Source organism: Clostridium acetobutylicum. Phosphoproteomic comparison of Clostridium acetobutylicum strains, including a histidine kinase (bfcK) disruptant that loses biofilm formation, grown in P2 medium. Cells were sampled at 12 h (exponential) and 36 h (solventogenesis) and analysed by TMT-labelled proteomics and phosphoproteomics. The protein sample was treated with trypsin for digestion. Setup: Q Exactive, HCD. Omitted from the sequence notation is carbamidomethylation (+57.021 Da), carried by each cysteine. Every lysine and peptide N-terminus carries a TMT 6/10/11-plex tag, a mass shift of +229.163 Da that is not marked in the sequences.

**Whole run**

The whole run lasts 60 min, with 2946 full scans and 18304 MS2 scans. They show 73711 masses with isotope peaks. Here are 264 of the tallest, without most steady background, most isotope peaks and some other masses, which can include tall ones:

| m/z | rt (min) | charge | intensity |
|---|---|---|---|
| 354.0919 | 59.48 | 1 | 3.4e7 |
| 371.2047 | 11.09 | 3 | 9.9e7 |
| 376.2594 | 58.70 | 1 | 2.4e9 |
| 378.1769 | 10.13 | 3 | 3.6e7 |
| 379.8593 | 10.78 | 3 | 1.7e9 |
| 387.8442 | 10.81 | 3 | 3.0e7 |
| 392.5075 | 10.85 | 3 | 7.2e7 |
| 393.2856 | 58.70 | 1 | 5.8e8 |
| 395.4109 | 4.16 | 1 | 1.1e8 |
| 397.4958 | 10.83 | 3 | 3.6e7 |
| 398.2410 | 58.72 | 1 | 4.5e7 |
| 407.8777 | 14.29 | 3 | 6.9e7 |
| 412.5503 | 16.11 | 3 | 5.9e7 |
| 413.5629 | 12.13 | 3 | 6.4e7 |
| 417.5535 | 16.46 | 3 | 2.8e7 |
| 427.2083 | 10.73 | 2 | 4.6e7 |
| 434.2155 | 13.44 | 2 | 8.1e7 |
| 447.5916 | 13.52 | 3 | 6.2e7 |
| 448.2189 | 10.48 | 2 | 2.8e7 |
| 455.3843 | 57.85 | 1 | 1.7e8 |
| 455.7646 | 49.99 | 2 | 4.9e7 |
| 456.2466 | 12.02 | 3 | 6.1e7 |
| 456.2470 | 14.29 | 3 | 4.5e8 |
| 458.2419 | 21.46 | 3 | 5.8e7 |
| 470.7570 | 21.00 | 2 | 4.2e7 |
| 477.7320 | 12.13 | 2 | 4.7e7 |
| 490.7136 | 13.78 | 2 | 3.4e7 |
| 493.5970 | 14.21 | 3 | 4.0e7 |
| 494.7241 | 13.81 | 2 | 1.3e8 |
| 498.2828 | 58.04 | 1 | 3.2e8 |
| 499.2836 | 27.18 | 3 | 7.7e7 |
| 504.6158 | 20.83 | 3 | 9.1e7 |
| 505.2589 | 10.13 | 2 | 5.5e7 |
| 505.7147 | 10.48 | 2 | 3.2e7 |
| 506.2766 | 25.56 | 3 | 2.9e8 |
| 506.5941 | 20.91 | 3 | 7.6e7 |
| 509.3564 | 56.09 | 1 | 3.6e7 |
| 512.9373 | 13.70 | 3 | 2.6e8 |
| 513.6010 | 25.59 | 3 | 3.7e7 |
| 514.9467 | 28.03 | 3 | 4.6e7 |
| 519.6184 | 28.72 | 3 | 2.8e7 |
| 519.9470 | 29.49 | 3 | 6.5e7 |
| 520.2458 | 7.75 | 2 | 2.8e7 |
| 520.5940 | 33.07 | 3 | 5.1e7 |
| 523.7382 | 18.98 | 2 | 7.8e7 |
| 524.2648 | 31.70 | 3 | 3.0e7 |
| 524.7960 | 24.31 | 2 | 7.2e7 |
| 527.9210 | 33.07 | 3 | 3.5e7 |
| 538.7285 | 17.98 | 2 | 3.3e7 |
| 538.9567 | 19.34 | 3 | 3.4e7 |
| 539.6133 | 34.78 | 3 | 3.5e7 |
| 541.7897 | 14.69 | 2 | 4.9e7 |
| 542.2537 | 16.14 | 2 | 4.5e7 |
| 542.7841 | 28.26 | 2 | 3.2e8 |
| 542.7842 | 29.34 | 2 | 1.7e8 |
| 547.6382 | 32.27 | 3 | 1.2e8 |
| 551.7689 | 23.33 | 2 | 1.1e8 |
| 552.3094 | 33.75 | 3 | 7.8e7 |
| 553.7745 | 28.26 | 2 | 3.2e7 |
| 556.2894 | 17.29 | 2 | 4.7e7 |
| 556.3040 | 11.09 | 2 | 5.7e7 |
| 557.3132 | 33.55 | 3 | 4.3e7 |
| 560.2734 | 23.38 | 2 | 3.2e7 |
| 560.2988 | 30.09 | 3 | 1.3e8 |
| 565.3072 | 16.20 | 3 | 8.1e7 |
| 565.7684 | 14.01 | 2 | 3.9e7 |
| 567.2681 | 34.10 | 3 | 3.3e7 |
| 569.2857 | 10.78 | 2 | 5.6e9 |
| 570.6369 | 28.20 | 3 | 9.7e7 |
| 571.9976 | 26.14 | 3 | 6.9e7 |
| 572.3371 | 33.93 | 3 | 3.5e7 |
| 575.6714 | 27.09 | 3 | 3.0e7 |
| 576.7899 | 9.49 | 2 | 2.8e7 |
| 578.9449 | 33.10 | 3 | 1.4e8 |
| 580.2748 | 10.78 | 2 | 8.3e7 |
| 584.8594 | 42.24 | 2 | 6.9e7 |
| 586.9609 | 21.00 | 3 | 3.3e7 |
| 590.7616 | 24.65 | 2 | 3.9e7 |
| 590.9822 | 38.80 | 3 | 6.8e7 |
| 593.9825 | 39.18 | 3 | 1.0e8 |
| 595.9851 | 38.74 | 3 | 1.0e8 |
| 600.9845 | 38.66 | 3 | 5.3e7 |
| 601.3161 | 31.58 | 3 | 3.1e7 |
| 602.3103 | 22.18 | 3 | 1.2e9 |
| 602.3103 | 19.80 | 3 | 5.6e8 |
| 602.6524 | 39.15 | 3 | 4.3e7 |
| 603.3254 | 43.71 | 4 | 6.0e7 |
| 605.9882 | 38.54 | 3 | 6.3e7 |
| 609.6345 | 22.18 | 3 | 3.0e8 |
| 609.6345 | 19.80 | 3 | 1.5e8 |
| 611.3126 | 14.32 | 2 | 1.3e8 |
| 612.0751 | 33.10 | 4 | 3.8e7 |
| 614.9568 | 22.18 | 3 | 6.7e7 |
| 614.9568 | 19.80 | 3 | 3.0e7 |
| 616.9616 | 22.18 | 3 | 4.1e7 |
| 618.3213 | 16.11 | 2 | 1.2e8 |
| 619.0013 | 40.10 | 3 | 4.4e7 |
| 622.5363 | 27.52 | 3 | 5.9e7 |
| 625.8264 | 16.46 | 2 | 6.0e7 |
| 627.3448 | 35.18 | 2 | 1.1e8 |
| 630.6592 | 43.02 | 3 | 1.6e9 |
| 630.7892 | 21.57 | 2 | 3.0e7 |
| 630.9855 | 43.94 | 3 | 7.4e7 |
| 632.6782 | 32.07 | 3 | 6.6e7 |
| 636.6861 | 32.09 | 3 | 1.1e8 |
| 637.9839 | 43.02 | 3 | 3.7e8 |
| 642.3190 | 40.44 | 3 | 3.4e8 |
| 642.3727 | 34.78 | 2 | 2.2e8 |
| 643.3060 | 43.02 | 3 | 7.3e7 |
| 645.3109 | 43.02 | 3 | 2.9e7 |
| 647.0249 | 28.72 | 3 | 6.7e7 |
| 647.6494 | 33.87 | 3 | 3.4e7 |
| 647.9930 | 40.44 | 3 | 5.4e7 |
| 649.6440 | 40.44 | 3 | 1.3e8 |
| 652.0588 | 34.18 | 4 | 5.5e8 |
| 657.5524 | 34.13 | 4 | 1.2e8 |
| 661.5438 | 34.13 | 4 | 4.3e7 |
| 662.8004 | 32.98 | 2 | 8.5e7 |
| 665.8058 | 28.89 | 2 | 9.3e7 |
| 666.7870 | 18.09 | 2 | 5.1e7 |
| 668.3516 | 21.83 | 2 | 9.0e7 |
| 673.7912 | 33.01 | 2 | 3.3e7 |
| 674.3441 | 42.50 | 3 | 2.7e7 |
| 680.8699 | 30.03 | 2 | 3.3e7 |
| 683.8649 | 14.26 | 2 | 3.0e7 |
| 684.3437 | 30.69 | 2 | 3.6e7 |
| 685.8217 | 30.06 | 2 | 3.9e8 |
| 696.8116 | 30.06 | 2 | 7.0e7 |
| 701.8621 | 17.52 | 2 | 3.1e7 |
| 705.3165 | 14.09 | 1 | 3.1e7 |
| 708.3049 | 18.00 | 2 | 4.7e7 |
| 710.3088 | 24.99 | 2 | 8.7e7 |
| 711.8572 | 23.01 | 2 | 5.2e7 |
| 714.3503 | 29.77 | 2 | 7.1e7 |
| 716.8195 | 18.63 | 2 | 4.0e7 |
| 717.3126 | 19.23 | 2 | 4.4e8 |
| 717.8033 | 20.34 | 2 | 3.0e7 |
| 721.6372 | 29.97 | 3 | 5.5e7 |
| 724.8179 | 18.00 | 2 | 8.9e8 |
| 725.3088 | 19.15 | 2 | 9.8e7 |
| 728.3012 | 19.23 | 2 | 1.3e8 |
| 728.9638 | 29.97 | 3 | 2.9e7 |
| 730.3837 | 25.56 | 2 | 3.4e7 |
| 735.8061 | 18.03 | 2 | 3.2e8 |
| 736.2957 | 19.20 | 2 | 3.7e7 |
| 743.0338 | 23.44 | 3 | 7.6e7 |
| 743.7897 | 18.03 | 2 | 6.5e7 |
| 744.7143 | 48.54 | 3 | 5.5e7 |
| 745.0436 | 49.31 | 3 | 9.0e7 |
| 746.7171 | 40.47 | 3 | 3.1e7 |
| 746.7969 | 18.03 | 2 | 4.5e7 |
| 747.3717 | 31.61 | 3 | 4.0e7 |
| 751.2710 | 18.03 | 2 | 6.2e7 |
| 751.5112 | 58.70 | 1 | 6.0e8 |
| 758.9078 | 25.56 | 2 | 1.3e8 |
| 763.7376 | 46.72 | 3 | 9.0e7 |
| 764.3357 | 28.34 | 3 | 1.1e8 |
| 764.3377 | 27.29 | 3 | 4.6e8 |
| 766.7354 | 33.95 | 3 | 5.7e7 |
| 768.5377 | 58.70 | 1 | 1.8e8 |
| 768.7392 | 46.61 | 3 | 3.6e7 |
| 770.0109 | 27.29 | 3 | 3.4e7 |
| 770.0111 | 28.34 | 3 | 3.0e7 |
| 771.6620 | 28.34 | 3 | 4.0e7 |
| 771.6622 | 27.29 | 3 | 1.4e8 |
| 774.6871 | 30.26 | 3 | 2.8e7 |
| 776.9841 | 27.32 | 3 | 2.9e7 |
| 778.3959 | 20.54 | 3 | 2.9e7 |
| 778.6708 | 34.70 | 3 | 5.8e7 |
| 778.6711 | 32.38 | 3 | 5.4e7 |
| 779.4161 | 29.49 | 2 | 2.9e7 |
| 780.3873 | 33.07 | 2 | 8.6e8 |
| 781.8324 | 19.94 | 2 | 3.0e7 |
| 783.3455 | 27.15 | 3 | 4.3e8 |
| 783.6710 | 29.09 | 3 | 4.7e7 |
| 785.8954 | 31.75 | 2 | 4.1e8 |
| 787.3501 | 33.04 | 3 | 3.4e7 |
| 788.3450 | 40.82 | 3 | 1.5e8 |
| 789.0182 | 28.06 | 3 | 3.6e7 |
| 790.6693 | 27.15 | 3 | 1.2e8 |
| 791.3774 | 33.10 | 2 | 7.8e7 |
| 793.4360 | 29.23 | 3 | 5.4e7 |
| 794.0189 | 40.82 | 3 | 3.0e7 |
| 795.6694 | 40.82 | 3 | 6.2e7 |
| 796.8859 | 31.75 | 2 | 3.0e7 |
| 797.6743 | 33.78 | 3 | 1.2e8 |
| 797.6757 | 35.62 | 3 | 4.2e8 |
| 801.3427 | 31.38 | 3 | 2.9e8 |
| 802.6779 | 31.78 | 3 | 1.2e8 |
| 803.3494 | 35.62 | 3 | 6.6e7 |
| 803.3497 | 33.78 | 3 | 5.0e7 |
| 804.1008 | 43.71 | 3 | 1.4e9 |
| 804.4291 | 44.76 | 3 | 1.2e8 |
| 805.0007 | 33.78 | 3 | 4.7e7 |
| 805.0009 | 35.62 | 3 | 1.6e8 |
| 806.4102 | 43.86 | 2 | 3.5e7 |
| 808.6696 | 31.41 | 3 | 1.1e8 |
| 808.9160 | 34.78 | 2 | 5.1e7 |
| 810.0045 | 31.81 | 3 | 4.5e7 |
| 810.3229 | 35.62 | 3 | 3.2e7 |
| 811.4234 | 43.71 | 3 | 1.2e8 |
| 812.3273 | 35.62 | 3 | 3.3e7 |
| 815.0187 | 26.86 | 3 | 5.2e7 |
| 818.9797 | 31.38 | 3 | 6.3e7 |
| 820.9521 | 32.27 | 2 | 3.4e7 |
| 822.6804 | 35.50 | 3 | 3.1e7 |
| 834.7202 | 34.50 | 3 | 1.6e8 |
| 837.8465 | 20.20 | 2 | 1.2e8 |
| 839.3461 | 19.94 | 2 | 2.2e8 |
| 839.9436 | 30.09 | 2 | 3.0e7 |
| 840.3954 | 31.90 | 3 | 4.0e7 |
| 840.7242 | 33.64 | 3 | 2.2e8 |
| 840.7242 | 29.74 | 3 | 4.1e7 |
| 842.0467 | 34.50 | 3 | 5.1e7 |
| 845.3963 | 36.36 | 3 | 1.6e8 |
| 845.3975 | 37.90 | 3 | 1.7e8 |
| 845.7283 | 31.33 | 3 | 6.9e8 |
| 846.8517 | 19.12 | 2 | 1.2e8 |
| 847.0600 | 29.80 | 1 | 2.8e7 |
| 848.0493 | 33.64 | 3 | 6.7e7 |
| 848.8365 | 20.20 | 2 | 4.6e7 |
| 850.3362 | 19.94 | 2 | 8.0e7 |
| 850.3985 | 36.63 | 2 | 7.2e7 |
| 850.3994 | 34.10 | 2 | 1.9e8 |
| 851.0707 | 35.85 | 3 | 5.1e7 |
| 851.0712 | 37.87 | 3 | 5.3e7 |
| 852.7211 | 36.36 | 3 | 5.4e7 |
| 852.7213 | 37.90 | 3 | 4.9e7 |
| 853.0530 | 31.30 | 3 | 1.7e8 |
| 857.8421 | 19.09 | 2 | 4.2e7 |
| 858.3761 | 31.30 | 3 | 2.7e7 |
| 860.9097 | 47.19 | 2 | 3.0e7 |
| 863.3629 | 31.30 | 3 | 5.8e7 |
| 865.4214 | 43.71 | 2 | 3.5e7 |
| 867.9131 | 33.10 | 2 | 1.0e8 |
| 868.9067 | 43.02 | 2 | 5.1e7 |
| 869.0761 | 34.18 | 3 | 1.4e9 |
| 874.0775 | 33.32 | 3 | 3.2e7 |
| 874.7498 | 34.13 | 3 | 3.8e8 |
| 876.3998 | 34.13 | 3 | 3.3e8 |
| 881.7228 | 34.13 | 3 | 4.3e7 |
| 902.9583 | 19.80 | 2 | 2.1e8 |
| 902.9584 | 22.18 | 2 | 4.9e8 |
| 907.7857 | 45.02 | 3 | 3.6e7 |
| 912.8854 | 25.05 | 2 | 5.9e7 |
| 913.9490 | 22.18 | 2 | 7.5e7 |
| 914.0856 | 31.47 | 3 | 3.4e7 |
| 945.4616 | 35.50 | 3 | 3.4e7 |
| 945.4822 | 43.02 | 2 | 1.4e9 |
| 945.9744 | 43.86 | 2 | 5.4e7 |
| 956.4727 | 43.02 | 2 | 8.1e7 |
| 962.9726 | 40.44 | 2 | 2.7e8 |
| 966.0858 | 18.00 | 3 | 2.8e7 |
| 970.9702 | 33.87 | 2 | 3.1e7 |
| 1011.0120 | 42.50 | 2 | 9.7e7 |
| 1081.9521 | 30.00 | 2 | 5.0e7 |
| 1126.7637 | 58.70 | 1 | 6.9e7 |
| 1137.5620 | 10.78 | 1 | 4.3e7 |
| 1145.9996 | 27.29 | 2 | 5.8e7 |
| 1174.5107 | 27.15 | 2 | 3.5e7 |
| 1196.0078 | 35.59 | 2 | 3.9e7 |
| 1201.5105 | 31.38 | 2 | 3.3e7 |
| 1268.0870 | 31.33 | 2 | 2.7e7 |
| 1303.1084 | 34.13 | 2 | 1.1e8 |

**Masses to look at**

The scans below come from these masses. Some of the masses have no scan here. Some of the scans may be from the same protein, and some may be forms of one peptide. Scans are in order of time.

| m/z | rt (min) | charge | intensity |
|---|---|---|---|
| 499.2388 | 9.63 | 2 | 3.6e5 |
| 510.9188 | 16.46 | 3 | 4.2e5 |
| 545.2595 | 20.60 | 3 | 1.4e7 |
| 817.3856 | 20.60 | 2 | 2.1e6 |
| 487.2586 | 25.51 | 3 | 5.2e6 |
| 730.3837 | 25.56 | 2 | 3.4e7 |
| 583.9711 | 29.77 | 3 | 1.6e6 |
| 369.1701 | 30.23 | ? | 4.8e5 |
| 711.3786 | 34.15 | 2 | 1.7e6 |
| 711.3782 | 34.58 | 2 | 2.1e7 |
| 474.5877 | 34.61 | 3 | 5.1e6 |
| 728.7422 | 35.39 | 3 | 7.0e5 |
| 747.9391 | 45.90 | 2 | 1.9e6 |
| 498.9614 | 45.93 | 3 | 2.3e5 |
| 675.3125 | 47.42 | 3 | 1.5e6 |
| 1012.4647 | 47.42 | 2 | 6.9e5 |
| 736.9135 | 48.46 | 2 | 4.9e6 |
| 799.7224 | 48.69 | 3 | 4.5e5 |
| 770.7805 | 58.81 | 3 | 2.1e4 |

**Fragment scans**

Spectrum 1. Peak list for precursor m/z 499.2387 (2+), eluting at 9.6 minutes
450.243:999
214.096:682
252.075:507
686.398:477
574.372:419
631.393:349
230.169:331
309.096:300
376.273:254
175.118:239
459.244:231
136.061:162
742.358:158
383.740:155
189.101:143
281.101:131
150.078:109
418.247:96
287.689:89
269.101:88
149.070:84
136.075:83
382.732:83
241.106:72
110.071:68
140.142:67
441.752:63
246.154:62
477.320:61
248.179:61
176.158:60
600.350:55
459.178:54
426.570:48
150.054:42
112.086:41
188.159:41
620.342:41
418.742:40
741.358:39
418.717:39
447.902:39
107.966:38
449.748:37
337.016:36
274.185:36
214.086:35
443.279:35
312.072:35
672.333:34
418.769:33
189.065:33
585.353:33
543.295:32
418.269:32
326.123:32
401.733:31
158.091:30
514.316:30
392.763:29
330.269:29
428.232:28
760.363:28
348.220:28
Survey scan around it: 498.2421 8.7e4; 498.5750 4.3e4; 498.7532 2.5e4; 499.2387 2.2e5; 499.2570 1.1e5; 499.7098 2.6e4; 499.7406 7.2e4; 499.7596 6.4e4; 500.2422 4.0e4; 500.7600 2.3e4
Possible sequences: not identified

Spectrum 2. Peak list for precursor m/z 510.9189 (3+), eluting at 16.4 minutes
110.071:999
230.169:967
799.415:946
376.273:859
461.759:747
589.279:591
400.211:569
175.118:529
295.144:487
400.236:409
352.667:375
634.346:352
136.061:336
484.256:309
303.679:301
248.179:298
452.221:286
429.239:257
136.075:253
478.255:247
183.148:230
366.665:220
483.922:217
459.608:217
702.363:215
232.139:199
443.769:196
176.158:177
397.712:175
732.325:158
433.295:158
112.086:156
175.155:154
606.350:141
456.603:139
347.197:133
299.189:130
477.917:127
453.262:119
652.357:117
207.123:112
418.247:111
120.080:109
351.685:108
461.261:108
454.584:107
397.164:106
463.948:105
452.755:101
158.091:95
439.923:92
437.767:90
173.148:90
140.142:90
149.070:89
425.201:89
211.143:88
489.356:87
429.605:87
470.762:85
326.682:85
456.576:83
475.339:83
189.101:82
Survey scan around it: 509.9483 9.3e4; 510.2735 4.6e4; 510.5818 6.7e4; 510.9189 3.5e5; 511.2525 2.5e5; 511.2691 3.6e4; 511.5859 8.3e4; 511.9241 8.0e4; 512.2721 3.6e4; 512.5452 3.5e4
Possible sequences:
#1 S[+79.9663]TPHPLHYNR	90%
#2 ST[+79.9663]PHPLHYNR	10%
The fragments leave the site open.
Annotation for the first candidate: 110.071 H immonium, 230.169 intact tag, 799.415 y6+, 589.279 y4+, 400.211 y6++, 175.118 y1+, 295.144 y4++, 400.236 b2-H3PO4+, 634.346 b4-H3PO4+, 452.221 y3+, 136.075 Y immonium, 478.255 precursor-H3PO4+++, 183.148 int. PL-CO, 366.665 b4++, 702.363 y5+, 732.325 b4+, 112.086 R-NH3 immonium, 351.685 y5++, 397.164 b1+, 158.091 y1-NH3+, 211.143 int. PL

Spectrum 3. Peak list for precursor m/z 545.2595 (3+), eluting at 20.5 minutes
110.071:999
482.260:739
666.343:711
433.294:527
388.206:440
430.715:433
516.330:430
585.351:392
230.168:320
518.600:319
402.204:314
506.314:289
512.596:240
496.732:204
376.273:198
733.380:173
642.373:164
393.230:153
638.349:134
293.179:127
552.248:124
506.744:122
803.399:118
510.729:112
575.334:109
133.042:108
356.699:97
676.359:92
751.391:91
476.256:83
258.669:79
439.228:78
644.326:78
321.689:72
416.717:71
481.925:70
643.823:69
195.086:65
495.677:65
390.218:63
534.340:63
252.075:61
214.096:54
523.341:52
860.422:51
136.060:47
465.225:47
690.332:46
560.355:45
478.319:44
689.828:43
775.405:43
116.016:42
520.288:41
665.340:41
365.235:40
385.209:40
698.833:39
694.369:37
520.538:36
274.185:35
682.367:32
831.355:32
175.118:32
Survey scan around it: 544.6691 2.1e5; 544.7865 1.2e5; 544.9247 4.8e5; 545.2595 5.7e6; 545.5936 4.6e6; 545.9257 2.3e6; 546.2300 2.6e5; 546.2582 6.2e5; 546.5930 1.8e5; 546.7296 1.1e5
Possible sequences:
#1 YICHGCT[+79.9663]GK	99%
Annotation: 110.071 H immonium, 666.343 b3+, 433.294 y2+, 430.715 b5++, 516.330 y3-H3PO4+, 230.168 intact tag, 402.204 b4++, 506.314 b2+, 512.596 precursor-H3PO4+++, 376.273 y1+, 733.380 y5-H3PO4+, 393.230 b1+, 638.349 a3+, 552.248 b7-H3PO4++, 803.399 b4+, 510.729 b6++, 133.042 C(cam) immonium, 676.359 y4-H3PO4+, 258.669 y3-H3PO4++, 195.086 int. HG, 860.422 b5+, 478.319 a2+, 775.405 a4+, 365.235 a1+, 831.355 y5+

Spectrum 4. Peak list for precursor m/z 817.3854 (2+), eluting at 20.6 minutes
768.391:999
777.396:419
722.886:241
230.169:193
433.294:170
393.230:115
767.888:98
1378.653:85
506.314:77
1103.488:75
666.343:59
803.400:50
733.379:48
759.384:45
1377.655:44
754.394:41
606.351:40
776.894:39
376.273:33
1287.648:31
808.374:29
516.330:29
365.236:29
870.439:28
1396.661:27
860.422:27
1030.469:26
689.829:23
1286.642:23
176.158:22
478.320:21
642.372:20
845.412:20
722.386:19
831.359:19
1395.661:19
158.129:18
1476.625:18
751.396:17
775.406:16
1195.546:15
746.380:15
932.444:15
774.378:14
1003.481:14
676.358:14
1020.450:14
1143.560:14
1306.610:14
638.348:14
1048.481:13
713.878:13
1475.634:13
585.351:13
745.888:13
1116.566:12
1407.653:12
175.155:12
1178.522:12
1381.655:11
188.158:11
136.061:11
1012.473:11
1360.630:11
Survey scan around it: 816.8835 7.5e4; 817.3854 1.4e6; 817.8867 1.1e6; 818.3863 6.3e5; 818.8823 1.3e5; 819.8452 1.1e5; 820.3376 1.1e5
Same neutral mass as scan 3, in a different charge state and at about the same time. Recurring here: that scan's b1+, b2+, b3+, b4+, b5+, y1+, y2+ and y5+.
Possible sequences:
#1 YICHGCT[+79.9663]GK	99%
Annotation: 768.391 precursor-H3PO4++, 230.169 intact tag, 433.294 y2+, 393.230 b1+, 506.314 b2+, 1103.488 b7-H3PO4+, 666.343 b3+, 803.400 b4+, 733.379 y5-H3PO4+, 376.273 y1+, 808.374 precursor-H2O++, 516.330 y3-H3PO4+, 365.236 a1+, 870.439 y6-H3PO4+, 860.422 b5+, 1030.469 y7-H3PO4+, 478.320 a2+, 831.359 y5+, 775.406 a4+, 676.358 y4-H3PO4+, 1020.450 b6+, 1143.560 y8-H3PO4+, 638.348 a3+

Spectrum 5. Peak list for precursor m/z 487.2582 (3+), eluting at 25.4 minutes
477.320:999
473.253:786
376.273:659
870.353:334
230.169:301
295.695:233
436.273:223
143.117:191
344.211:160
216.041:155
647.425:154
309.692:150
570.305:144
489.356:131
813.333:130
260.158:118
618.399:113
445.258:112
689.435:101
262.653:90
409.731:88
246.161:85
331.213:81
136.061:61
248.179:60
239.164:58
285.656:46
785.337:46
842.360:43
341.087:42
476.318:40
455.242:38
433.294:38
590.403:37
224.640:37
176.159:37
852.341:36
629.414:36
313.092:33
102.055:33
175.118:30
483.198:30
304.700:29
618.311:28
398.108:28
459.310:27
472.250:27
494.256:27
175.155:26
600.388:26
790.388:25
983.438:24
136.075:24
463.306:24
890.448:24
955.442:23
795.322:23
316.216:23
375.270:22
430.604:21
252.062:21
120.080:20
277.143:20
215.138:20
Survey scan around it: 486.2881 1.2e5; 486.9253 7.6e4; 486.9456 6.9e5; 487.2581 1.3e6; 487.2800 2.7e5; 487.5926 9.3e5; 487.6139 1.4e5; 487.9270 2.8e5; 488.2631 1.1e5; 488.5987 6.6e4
Possible sequences:
#1 NEPY[+79.9663]GITK	99%
Annotation: 477.320 y2+, 473.253 b2+, 376.273 y1+, 870.353 b5+, 230.169 intact tag, 344.211 b1+, 216.041 Y(ph) immonium, 647.425 y4+, 570.305 b3+, 813.333 b4+, 445.258 a2+, 239.164 y2++, 785.337 a4+, 842.360 a5+, 341.087 int. PY[+79.9663], 455.242 b2-H2O+, 590.403 y3+, 852.341 b5-H2O+, 629.414 y4-H2O+, 313.092 int. PY[+79.9663]-CO, 102.055 E immonium, 398.108 int. PY[+79.9663]G, 459.310 y2-H2O+, 494.256 y6++, 983.438 b6+, 136.075 Y immonium, 890.448 y5+, 955.442 a6+, 795.322 b4-H2O+, 316.216 a1+, 215.138 int. IT

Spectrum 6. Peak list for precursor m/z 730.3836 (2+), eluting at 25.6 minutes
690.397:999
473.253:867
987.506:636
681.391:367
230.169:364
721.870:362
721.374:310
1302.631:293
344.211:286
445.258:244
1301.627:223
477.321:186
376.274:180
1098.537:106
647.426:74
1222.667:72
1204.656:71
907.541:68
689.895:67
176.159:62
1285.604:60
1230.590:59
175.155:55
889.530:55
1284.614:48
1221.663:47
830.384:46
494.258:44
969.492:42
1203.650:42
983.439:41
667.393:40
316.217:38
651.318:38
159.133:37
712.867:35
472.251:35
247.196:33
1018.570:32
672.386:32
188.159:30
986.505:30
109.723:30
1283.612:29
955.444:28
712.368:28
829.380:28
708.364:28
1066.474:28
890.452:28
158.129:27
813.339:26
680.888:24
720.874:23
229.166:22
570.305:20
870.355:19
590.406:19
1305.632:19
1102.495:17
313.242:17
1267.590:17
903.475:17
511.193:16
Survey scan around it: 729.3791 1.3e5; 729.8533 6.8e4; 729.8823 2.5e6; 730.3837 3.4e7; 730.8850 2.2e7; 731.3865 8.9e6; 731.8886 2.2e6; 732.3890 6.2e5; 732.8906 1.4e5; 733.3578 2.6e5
Same neutral mass as scan 5, in a different charge state and at about the same time. The peaks in common include that scan's b5+, b6+, y1+, y2+, y3+, y4+, y5+ and y6++.
Possible sequences:
#1 NEPY[+79.9663]GITK	99%
Annotation: 473.253 b2+, 987.506 y6+, 681.391 precursor-H3PO4++, 230.169 intact tag, 721.870 precursor-NH3++, 721.374 precursor-H2O++, 344.211 b1+, 445.258 a2+, 477.321 y2+, 376.274 y1+, 1098.537 y7-H2O+, 647.426 y4+, 494.258 y6++, 969.492 y6-H2O+, 983.439 b6+, 316.217 a1+, 955.444 a6+, 1066.474 b7-H2O+, 890.452 y5+, 813.339 b4+, 570.305 b3+, 870.355 b5+, 590.406 y3+, 511.193 int. PY[+79.9663]GI

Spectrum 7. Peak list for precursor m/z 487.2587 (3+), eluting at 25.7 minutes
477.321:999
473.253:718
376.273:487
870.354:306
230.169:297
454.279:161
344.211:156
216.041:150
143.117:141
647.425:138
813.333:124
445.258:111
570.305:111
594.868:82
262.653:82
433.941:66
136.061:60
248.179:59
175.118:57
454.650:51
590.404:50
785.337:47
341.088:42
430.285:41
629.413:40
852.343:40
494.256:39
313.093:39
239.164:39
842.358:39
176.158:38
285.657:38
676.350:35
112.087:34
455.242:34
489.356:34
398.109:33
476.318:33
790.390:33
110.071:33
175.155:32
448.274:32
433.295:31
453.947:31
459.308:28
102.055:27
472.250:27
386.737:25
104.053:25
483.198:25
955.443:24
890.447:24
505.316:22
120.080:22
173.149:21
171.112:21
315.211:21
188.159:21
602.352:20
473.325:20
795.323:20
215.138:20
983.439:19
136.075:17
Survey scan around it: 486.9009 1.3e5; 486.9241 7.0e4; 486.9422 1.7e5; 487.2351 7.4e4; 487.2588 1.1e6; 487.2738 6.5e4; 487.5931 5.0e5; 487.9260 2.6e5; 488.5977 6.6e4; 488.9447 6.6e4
The same precursor as scan 5 and at about the same time. Shared peaks include that scan's b6+, y1+, y2+, y2++, y3+, y4+, y5+ and y6++.
Possible sequences:
#1 NEPY[+79.9663]GITK	99%
Annotation: 477.321 y2+, 473.253 b2+, 376.273 y1+, 870.354 b5+, 230.169 intact tag, 344.211 b1+, 216.041 Y(ph) immonium, 143.117 int. GI-CO, 647.425 y4+, 813.333 b4+, 445.258 a2+, 570.305 b3+, 590.404 y3+, 785.337 a4+, 341.088 int. PY[+79.9663], 629.413 y4-H2O+, 852.343 b5-H2O+, 494.256 y6++, 313.093 int. PY[+79.9663]-CO, 239.164 y2++, 842.358 a5+, 455.242 b2-H2O+, 398.109 int. PY[+79.9663]G, 459.308 y2-H2O+, 102.055 E immonium, 955.443 a6+, 890.447 y5+, 171.112 int. GI, 315.211 y4-H2O++, 795.323 b4-H2O+, 215.138 int. IT, 983.439 b6+, 136.075 Y immonium

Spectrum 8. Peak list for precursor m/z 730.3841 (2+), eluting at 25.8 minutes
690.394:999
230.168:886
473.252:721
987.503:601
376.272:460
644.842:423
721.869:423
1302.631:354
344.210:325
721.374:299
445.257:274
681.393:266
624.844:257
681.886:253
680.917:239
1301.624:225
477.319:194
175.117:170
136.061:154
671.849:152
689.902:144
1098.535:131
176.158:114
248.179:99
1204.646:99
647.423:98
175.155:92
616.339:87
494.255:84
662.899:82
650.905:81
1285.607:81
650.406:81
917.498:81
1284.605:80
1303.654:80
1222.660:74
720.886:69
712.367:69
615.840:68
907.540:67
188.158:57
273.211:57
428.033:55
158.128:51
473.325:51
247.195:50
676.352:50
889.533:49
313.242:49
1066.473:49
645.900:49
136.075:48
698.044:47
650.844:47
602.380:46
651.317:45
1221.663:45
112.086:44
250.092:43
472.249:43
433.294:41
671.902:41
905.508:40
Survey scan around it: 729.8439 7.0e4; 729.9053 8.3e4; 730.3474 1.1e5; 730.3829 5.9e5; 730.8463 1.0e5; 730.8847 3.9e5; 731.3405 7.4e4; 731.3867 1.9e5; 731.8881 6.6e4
The same neutral mass as scan 7, at another charge and at about the same time. The peaks in common include scan 7's b1+, b2+, y1+, y2+, y4+ and y6++.
Possible sequences:
#1 NEPY[+79.9663]GITK	99%
Annotation: 230.168 intact tag, 473.252 b2+, 987.503 y6+, 376.272 y1+, 721.869 precursor-NH3++, 344.210 b1+, 721.374 precursor-H2O++, 445.257 a2+, 681.393 precursor-H3PO4++, 477.319 y2+, 1098.535 y7-H2O+, 647.423 y4+, 494.255 y6++, 1066.473 b7-H2O+, 136.075 Y immonium

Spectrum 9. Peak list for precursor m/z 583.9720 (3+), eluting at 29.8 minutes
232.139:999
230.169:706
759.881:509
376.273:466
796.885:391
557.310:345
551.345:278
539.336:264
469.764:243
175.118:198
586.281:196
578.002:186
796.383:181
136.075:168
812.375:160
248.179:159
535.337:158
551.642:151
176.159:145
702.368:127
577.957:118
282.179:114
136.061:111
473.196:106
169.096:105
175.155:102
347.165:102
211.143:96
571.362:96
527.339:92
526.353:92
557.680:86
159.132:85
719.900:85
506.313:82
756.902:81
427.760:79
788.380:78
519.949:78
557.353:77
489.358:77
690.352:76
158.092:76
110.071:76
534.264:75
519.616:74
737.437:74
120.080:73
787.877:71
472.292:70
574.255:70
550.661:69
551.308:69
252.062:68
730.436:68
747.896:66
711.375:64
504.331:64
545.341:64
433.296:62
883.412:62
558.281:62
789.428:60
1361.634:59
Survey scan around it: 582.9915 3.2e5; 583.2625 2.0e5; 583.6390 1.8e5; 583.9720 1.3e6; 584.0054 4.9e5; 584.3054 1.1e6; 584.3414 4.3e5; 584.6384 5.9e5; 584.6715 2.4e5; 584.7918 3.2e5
Possible sequences:
#1 Y[+79.9663]LPEAYKN[+0.9840]GR	90%
Annotation: 232.139 y2+, 230.169 intact tag, 759.881 b8++, 469.764 y6++, 175.118 y1+, 586.281 b2+, 136.075 Y immonium, 812.375 b4+, 702.368 b7++, 473.196 b1+, 347.165 y3+, 158.092 y1-NH3+, 551.308 precursor-H3PO4+++, 883.412 b5+, 558.281 a2+

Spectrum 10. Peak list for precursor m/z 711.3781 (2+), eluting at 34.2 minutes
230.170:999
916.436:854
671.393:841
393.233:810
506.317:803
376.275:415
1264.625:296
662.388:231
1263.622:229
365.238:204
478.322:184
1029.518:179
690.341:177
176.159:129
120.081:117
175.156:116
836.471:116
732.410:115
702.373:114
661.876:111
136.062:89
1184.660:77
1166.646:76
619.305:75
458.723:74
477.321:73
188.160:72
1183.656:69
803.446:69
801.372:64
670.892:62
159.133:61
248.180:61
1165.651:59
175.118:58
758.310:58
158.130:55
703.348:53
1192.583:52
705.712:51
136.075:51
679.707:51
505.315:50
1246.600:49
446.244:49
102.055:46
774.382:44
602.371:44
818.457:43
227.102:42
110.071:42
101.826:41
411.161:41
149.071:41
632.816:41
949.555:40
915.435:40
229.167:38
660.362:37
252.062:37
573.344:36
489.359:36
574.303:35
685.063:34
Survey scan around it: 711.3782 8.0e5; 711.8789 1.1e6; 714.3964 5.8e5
Possible sequences:
#1 YLPEAY[+79.9663]K	98%
Annotation: 230.170 intact tag, 916.436 y5+, 393.233 b1+, 506.317 b2+, 376.275 y1+, 662.388 precursor-H3PO4++, 365.238 a1+, 478.322 a2+, 1029.518 y6+, 690.341 y3+, 732.410 b4+, 702.373 precursor-H2O++, 619.305 y2+, 458.723 y5++, 803.446 b5+, 801.372 y4-H2O+, 136.075 Y immonium, 102.055 E immonium, 227.102 int. PE

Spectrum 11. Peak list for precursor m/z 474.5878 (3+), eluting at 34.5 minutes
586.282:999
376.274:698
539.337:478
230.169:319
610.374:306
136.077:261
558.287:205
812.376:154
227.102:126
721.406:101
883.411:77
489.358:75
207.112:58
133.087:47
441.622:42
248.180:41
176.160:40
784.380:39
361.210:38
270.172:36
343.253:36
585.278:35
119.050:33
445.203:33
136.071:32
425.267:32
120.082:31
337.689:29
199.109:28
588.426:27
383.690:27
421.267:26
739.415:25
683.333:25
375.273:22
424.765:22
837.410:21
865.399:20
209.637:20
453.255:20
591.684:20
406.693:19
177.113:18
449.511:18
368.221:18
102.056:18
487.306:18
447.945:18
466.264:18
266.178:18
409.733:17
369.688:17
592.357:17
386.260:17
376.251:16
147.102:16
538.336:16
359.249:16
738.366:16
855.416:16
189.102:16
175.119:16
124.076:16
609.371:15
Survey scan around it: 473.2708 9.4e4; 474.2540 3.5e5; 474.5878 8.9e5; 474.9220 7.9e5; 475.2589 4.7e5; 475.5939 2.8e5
Relative to scan 9, the neutral mass is about 328.15 Da lighter. Shared peaks include scan 9's b2+, b4+ and b5+.
Possible sequences:
#1 Y[+79.9663]LPEAYK	98%
Annotation: 586.282 b2+, 376.274 y1+, 539.337 y2+, 230.169 intact tag, 610.374 y3+, 136.077 Y immonium, 558.287 a2+, 812.376 b4+, 227.102 int. PE, 721.406 y4-H2O+, 883.411 b5+, 784.380 a4+, 361.210 y4-H2O++, 270.172 y2++, 445.203 a1+, 199.109 int. PE-CO, 739.415 y4+, 683.333 b3+, 865.399 b5-H2O+, 102.056 E immonium, 409.733 y5-H2O++, 359.249 y1-NH3+, 855.416 a5+

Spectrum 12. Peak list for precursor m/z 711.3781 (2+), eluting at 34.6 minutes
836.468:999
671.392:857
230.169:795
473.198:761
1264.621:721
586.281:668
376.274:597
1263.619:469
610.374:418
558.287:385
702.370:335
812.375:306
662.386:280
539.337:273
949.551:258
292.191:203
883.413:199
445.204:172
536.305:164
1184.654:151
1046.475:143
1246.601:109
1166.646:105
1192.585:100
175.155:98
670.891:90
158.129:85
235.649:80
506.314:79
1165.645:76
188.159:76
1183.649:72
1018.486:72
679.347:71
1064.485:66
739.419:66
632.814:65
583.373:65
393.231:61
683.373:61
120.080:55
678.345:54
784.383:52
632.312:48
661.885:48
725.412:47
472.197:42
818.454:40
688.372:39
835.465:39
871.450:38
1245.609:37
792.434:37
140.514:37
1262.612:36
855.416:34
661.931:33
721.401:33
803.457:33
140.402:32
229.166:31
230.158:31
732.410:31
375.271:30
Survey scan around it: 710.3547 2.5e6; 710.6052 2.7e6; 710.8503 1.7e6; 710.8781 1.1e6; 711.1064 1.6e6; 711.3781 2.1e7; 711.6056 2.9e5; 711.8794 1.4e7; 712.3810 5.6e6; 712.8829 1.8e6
Same neutral mass as scan 11, at another charge and at about the same time. Shared peaks include that scan's b2+, b4+, b5+, y1+, y2+, y3+ and y4+.
Possible sequences:
#1 Y[+79.9663]LPEAYK	99%
Annotation: 836.468 y5+, 230.169 intact tag, 473.198 b1+, 586.281 b2+, 376.274 y1+, 610.374 y3+, 558.287 a2+, 702.370 precursor-H2O++, 812.375 b4+, 662.386 precursor-H3PO4++, 539.337 y2+, 949.551 y6+, 883.413 b5+, 445.204 a1+, 1046.475 b6+, 1018.486 a6+, 739.419 y4+, 784.383 a4+, 818.454 y5-H2O+, 855.416 a5+, 721.401 y4-H2O+

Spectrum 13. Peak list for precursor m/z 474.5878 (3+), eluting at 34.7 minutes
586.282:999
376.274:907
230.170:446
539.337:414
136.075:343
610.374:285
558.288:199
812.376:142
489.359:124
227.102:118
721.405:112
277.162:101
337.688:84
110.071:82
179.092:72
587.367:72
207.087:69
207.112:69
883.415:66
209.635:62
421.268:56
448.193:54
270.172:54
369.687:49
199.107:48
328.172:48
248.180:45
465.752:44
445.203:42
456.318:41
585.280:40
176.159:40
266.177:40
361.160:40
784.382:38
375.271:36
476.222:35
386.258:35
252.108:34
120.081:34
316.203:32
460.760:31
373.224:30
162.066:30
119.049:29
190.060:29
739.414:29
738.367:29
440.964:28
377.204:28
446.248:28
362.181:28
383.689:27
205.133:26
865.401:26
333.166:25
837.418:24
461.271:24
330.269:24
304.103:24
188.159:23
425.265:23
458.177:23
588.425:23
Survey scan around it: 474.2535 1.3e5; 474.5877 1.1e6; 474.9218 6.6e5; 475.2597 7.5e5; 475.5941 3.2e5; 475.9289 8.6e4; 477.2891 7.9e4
Same precursor as scan 11 and at about the same time. Shared peaks include that scan's b2+, b4+, b5+, y1+, y2+, y2++, y3+ and y4+.
Possible sequences:
#1 Y[+79.9663]LPEAYK	98%
Annotation: 586.282 b2+, 376.274 y1+, 230.170 intact tag, 539.337 y2+, 136.075 Y immonium, 610.374 y3+, 558.288 a2+, 812.376 b4+, 227.102 int. PE, 721.405 y4-H2O+, 883.415 b5+, 270.172 y2++, 199.107 int. PE-CO, 445.203 a1+, 784.382 a4+, 739.414 y4+, 865.401 b5-H2O+

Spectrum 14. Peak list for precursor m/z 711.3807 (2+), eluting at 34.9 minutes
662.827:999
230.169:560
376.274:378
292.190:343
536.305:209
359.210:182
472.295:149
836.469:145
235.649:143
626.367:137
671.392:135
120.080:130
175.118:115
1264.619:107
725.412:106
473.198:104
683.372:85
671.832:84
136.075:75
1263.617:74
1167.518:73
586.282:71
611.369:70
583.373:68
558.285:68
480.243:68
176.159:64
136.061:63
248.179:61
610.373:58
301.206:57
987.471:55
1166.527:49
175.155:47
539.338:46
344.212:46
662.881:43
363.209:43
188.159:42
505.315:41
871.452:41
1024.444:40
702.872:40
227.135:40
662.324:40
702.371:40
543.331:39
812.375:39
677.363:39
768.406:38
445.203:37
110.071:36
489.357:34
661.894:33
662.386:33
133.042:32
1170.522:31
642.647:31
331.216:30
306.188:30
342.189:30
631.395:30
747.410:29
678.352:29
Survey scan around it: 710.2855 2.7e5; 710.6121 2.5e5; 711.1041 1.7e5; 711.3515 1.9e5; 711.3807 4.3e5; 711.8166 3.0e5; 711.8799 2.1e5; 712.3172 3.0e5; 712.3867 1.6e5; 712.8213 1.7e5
Same precursor as scan 12 and at about the same time. The peaks in common include scan 12's b1+, b2+, b4+, y1+, y2+, y3+ and y5+.
Possible sequences:
#1 Y[+79.9663]LPEAYK	98%
Annotation: 230.169 intact tag, 376.274 y1+, 836.469 y5+, 473.198 b1+, 136.075 Y immonium, 586.282 b2+, 558.285 a2+, 610.373 y3+, 539.338 y2+, 702.872 precursor-H2O++ iso1, 702.371 precursor-H2O++, 812.375 b4+, 445.203 a1+, 662.386 precursor-H3PO4++

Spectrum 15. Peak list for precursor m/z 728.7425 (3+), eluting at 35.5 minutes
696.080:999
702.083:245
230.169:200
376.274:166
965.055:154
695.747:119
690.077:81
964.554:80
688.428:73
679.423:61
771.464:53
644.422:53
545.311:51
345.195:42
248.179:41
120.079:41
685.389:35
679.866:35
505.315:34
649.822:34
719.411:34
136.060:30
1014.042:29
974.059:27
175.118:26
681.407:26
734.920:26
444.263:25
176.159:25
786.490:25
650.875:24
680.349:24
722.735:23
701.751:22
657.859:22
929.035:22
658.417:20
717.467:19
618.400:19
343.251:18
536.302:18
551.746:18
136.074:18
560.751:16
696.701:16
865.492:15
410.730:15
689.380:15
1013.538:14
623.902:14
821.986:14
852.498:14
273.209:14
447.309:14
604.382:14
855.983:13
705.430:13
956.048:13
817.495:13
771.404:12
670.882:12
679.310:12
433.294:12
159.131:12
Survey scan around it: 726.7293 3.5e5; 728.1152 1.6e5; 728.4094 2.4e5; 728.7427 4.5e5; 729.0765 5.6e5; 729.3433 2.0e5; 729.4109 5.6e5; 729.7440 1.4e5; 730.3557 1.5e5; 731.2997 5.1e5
Possible sequences:
#1 DVTPEATKS[+79.9663]VIEK	95%
#2 DVTPEAT[+79.9663]KSVIEK	5%
The fragments leave the site open.
Annotation for the first candidate: 696.080 precursor-H3PO4+++, 230.169 intact tag, 376.274 y1+, 771.464 y10-H3PO4++, 545.311 b3+, 345.195 b1+, 685.389 b9-H3PO4++, 505.315 y2+, 734.920 b10-H3PO4++, 444.263 b2+, 786.490 y5-H3PO4+, 650.875 b8++, 722.735 precursor-H2O+++, 658.417 y8-H3PO4++, 717.467 y4+, 618.400 y3+, 821.986 y11-H3PO4++, 855.983 b12-H3PO4++, 771.404 b5+

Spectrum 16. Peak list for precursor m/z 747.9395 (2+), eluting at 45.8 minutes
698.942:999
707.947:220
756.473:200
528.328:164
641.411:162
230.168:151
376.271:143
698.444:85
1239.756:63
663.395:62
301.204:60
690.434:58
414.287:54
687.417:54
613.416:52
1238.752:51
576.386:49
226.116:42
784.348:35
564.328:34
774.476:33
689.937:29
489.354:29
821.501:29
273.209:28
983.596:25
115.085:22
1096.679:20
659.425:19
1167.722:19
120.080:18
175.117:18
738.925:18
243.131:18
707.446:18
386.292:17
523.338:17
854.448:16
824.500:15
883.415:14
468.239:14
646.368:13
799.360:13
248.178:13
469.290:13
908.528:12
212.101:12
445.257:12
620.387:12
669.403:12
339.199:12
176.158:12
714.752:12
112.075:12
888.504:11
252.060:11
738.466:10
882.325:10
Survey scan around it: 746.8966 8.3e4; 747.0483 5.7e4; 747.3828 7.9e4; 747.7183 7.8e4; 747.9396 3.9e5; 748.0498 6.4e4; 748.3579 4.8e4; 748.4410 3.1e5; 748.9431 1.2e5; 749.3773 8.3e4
Possible sequences:
#1 ALNIPT[+79.9663]SIK	98%
Annotation: 698.942 precursor-H3PO4++, 756.473 y5-H3PO4+, 528.328 b3+, 641.411 b4+, 230.168 intact tag, 376.271 y1+, 301.204 b1+, 414.287 b2+, 613.416 a4+, 576.386 y3+, 489.354 y2+, 821.501 b6-H3PO4+, 273.209 a1+, 983.596 y7-H3PO4+, 1096.679 y8-H3PO4+, 659.425 y4-H3PO4+, 738.925 precursor-H2O++, 386.292 a2+, 854.448 y5+, 908.528 b7-H3PO4+, 738.466 b5+

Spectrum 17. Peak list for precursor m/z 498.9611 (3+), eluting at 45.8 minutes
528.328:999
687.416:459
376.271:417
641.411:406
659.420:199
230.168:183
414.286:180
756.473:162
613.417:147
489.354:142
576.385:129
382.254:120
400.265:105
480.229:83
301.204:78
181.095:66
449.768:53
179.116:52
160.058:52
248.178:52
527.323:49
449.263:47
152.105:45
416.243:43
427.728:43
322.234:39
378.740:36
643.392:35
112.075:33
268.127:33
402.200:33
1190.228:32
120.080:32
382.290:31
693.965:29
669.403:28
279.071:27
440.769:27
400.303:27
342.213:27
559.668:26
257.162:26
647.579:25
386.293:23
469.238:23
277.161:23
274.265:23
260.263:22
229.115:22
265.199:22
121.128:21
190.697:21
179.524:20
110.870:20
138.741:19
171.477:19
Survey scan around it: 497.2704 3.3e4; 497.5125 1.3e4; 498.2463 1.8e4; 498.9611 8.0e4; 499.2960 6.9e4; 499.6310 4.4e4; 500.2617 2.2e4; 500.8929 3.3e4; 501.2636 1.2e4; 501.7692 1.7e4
The same neutral mass as scan 16, at another charge and at about the same time. The peaks in common include scan 16's b1+, b2+, b3+, b4+, y1+, y2+ and y3+.
Possible sequences:
#1 ALNIPT[+79.9663]SIK	98%
Annotation: 528.328 b3+, 376.271 y1+, 641.411 b4+, 659.420 y4-H3PO4+, 230.168 intact tag, 414.286 b2+, 756.473 y5-H3PO4+, 613.417 a4+, 489.354 y2+, 576.385 y3+, 301.204 b1+, 427.728 y5++, 378.740 y5-H3PO4++, 279.071 int. PT[+79.9663], 386.293 a2+

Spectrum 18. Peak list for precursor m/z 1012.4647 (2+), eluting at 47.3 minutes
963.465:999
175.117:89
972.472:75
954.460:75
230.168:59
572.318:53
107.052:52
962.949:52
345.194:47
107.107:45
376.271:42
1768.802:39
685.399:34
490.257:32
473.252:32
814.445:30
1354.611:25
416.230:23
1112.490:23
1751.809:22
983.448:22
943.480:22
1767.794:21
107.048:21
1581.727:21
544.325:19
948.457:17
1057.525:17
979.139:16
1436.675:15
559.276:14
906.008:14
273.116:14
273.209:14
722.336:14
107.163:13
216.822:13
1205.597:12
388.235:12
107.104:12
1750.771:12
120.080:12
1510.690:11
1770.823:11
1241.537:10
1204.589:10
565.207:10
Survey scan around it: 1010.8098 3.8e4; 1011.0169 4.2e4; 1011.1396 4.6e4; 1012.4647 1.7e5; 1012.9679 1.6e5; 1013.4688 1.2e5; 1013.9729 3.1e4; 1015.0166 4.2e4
Possible sequences:
#1 DAGVLEENFYS[+79.9663]SLDR	98%
Annotation: 963.465 precursor-H3PO4++, 175.117 y1+, 230.168 intact tag, 572.318 b4+, 345.194 b1+, 685.399 b5+, 490.257 y4+, 473.252 b3+, 814.445 b6+, 1354.611 y11-H3PO4+, 416.230 b2+, 1112.490 y9-H3PO4+, 1751.809 b14-H3PO4+, 983.448 y8-H3PO4+, 943.480 b7+, 1581.727 y14-H3PO4+, 544.325 a4+, 1057.525 b8+, 1436.675 b11-H3PO4+, 559.276 y5-H3PO4+, 273.116 y2-NH3+, 722.336 y6-H3PO4+, 1205.597 b9+ iso1, 388.235 a2+, 120.080 F immonium, 1510.690 y13-H3PO4+, 1241.537 y10-H3PO4+, 1204.589 b9+

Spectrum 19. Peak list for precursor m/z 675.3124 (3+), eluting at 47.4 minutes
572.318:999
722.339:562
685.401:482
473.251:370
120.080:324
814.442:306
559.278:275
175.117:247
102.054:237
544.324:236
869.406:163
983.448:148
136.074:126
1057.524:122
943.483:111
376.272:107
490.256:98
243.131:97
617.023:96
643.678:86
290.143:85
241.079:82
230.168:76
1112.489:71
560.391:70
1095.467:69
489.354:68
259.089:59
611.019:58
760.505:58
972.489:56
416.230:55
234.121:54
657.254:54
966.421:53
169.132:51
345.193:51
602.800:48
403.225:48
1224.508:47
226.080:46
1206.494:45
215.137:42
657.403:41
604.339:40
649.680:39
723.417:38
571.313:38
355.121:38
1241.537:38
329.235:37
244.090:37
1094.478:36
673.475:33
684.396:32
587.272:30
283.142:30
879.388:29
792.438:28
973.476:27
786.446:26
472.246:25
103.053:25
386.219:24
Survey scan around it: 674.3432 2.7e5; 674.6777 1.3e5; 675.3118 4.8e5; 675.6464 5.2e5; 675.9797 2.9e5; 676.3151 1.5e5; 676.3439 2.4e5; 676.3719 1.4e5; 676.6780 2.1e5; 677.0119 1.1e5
The same neutral mass as scan 18, in a different charge state and at about the same time. Recurring here: scan 18's b3+, b4+, b5+, b6+, b7+, b8+, y1+ and y4+.
Possible sequences:
#1 DAGVLEENFYS[+79.9663]SLDR	95%
Annotation: 572.318 b4+, 722.339 y6-H3PO4+, 685.401 b5+, 473.251 b3+, 120.080 F immonium, 814.442 b6+, 559.278 y5-H3PO4+, 175.117 y1+, 102.054 E immonium, 544.324 a4+, 869.406 y7-H3PO4+, 983.448 y8-H3PO4+, 136.074 Y immonium, 1057.524 b8+, 943.483 b7+, 490.256 y4+, 243.131 int. LE, 290.143 y2+, 241.079 int. EE-H2O, 230.168 intact tag, 1112.489 y9-H3PO4+, 259.089 int. EE, 416.230 b2+, 657.254 y5+, 345.193 b1+, 403.225 y3+, 226.080 int. EN-H2O, 215.137 int. LE-CO, 657.403 a5+, 1241.537 y10-H3PO4+, 244.090 int. EN, 786.446 a6+, 472.246 y4-H2O+

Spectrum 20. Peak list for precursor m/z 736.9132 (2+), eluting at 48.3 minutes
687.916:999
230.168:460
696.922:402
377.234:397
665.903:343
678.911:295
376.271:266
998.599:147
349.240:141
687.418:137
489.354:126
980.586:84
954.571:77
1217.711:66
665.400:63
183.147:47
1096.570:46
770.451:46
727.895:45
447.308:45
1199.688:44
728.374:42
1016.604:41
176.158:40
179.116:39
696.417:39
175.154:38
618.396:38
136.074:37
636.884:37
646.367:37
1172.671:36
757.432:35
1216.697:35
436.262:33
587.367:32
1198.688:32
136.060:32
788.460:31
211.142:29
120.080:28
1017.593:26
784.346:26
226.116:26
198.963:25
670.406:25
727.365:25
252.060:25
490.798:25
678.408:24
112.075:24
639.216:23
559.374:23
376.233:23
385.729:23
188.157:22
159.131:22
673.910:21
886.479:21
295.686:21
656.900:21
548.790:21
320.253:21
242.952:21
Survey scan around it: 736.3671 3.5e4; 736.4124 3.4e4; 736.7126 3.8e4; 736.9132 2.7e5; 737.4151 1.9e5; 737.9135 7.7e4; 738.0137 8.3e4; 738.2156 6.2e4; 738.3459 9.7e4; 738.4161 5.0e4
Possible sequences:
#1 FPLTS[+79.9663]EIK	75%
#2 FPLT[+79.9663]SEIK	10%
The fragments leave the site open.
Annotation for the first candidate: 687.916 precursor-H3PO4++, 230.168 intact tag, 377.234 b1+, 376.271 y1+, 998.599 y7-H3PO4+, 349.240 a1+, 687.418 y4-H3PO4+, 489.354 y2+, 183.147 int. PL-CO, 1096.570 y7+, 727.895 precursor-H2O++, 618.396 y3+, 757.432 b5-H3PO4+, 587.367 b3+, 788.460 y5-H3PO4+, 211.142 int. PL, 120.080 F immonium, 670.406 b4-H2O+, 559.374 a3+, 886.479 b6-H3PO4+, 548.790 y7++

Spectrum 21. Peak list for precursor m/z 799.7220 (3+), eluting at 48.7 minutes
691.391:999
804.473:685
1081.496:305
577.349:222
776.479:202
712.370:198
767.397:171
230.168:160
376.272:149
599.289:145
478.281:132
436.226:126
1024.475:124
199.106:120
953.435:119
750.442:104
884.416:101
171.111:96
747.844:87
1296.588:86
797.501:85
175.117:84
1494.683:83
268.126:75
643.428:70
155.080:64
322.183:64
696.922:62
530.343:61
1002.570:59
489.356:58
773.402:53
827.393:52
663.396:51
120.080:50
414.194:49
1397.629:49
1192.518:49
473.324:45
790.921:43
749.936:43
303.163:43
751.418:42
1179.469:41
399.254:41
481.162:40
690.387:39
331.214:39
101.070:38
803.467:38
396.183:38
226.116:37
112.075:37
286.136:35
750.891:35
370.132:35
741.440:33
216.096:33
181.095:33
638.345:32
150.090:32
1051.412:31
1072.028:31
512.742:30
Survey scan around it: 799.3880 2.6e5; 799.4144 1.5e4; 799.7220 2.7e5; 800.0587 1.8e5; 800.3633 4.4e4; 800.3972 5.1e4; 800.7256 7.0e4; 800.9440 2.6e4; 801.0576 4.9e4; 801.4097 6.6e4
Possible sequences:
#1 TFVNIPTSQGAS[+79.9663]GDLYNFR at M+1	99%
Annotation: 691.391 b4+, 804.473 b5+, 1081.496 y10-H3PO4+, 577.349 b3+, 776.479 a5+, 712.370 y5+, 230.168 intact tag, 599.289 y4+, 478.281 b2+, 436.226 y3+, 1024.475 y9-H3PO4+, 199.106 int. PT, 953.435 y8-H3PO4+, 884.416 y7+, 171.111 int. PT-CO, 747.844 y14-H3PO4++, 1296.588 y12-H3PO4+, 175.117 y1+, 1494.683 y14-H3PO4+, 268.126 int. PTS-H2O, 322.183 y2+, 1002.570 b7+, 827.393 y6+, 663.396 a4+, 120.080 F immonium, 414.194 int. PTSQ, 1397.629 y13-H3PO4+, 1179.469 y10+, 331.214 b1+, 101.070 Q immonium, 286.136 int. PTS, 216.096 int. SQ, 181.095 int. PT-H2O, 1051.412 y8+, 512.742 y9-H3PO4++

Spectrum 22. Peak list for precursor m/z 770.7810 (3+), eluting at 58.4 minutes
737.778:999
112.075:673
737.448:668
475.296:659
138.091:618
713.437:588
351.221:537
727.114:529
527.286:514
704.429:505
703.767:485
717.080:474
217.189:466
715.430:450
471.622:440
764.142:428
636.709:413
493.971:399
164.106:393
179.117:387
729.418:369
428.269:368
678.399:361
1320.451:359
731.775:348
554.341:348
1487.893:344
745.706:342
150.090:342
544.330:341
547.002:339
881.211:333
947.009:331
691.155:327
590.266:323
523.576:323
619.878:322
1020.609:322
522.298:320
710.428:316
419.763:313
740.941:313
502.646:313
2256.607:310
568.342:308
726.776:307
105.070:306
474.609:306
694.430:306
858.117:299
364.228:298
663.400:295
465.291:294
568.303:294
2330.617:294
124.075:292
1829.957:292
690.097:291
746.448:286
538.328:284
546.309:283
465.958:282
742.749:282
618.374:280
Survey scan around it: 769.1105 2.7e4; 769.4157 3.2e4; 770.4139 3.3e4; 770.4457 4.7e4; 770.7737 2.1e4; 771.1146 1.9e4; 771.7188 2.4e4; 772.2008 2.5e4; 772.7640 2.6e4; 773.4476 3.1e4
Possible sequences: none found

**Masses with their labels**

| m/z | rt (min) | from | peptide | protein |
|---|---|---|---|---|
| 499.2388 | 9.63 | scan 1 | not assigned | - |
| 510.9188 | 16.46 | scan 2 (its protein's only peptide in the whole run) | S[+79.9663]TPHPLHYNR (site uncertain) | Nitroreductase family protein (Q97G61) (rests on one peptide) |
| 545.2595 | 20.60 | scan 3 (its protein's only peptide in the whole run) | YICHGCT[+79.9663]GK | argG (rests on one peptide) |
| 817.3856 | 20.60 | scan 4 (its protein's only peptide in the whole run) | YICHGCT[+79.9663]GK | argG (rests on one peptide) |
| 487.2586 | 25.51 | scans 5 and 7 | NEPY[+79.9663]GITK | adhE |
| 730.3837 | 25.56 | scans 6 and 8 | NEPY[+79.9663]GITK | adhE |
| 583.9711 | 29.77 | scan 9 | Y[+79.9663]LPEAYKN[+0.9840]GR | adhE |
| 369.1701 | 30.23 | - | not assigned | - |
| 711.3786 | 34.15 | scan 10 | YLPEAY[+79.9663]K | adhE |
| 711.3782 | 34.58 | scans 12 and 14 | Y[+79.9663]LPEAYK | adhE |
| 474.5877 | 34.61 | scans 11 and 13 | Y[+79.9663]LPEAYK | adhE |
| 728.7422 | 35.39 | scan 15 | DVTPEATKS[+79.9663]VIEK (site uncertain) | moaB |
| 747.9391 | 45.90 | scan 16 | ALNIPT[+79.9663]SIK | adhE |
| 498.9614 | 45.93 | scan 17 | ALNIPT[+79.9663]SIK | adhE |
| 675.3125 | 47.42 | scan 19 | DAGVLEENFYS[+79.9663]SLDR | adhE |
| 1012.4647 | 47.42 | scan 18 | DAGVLEENFYS[+79.9663]SLDR | adhE |
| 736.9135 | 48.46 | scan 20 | FPLTS[+79.9663]EIK (site uncertain) | adhE |
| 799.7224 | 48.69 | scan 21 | TFVNIPTSQGAS[+79.9663]GDLYNFR at M+1 | adhE |
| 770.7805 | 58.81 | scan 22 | not assigned | - |

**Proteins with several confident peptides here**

- Scans 5, 6, 7, 8, 9, 10, 11, 12, 13, 14, 16, 17, 18, 19, 20 and 21: 7 peptides of Aldehyde-alcohol dehydrogenase (adhE, P33744). These scans cover residues 92-99, 392-410, 683-692, 804-827 and 844-851 of its 862 residues.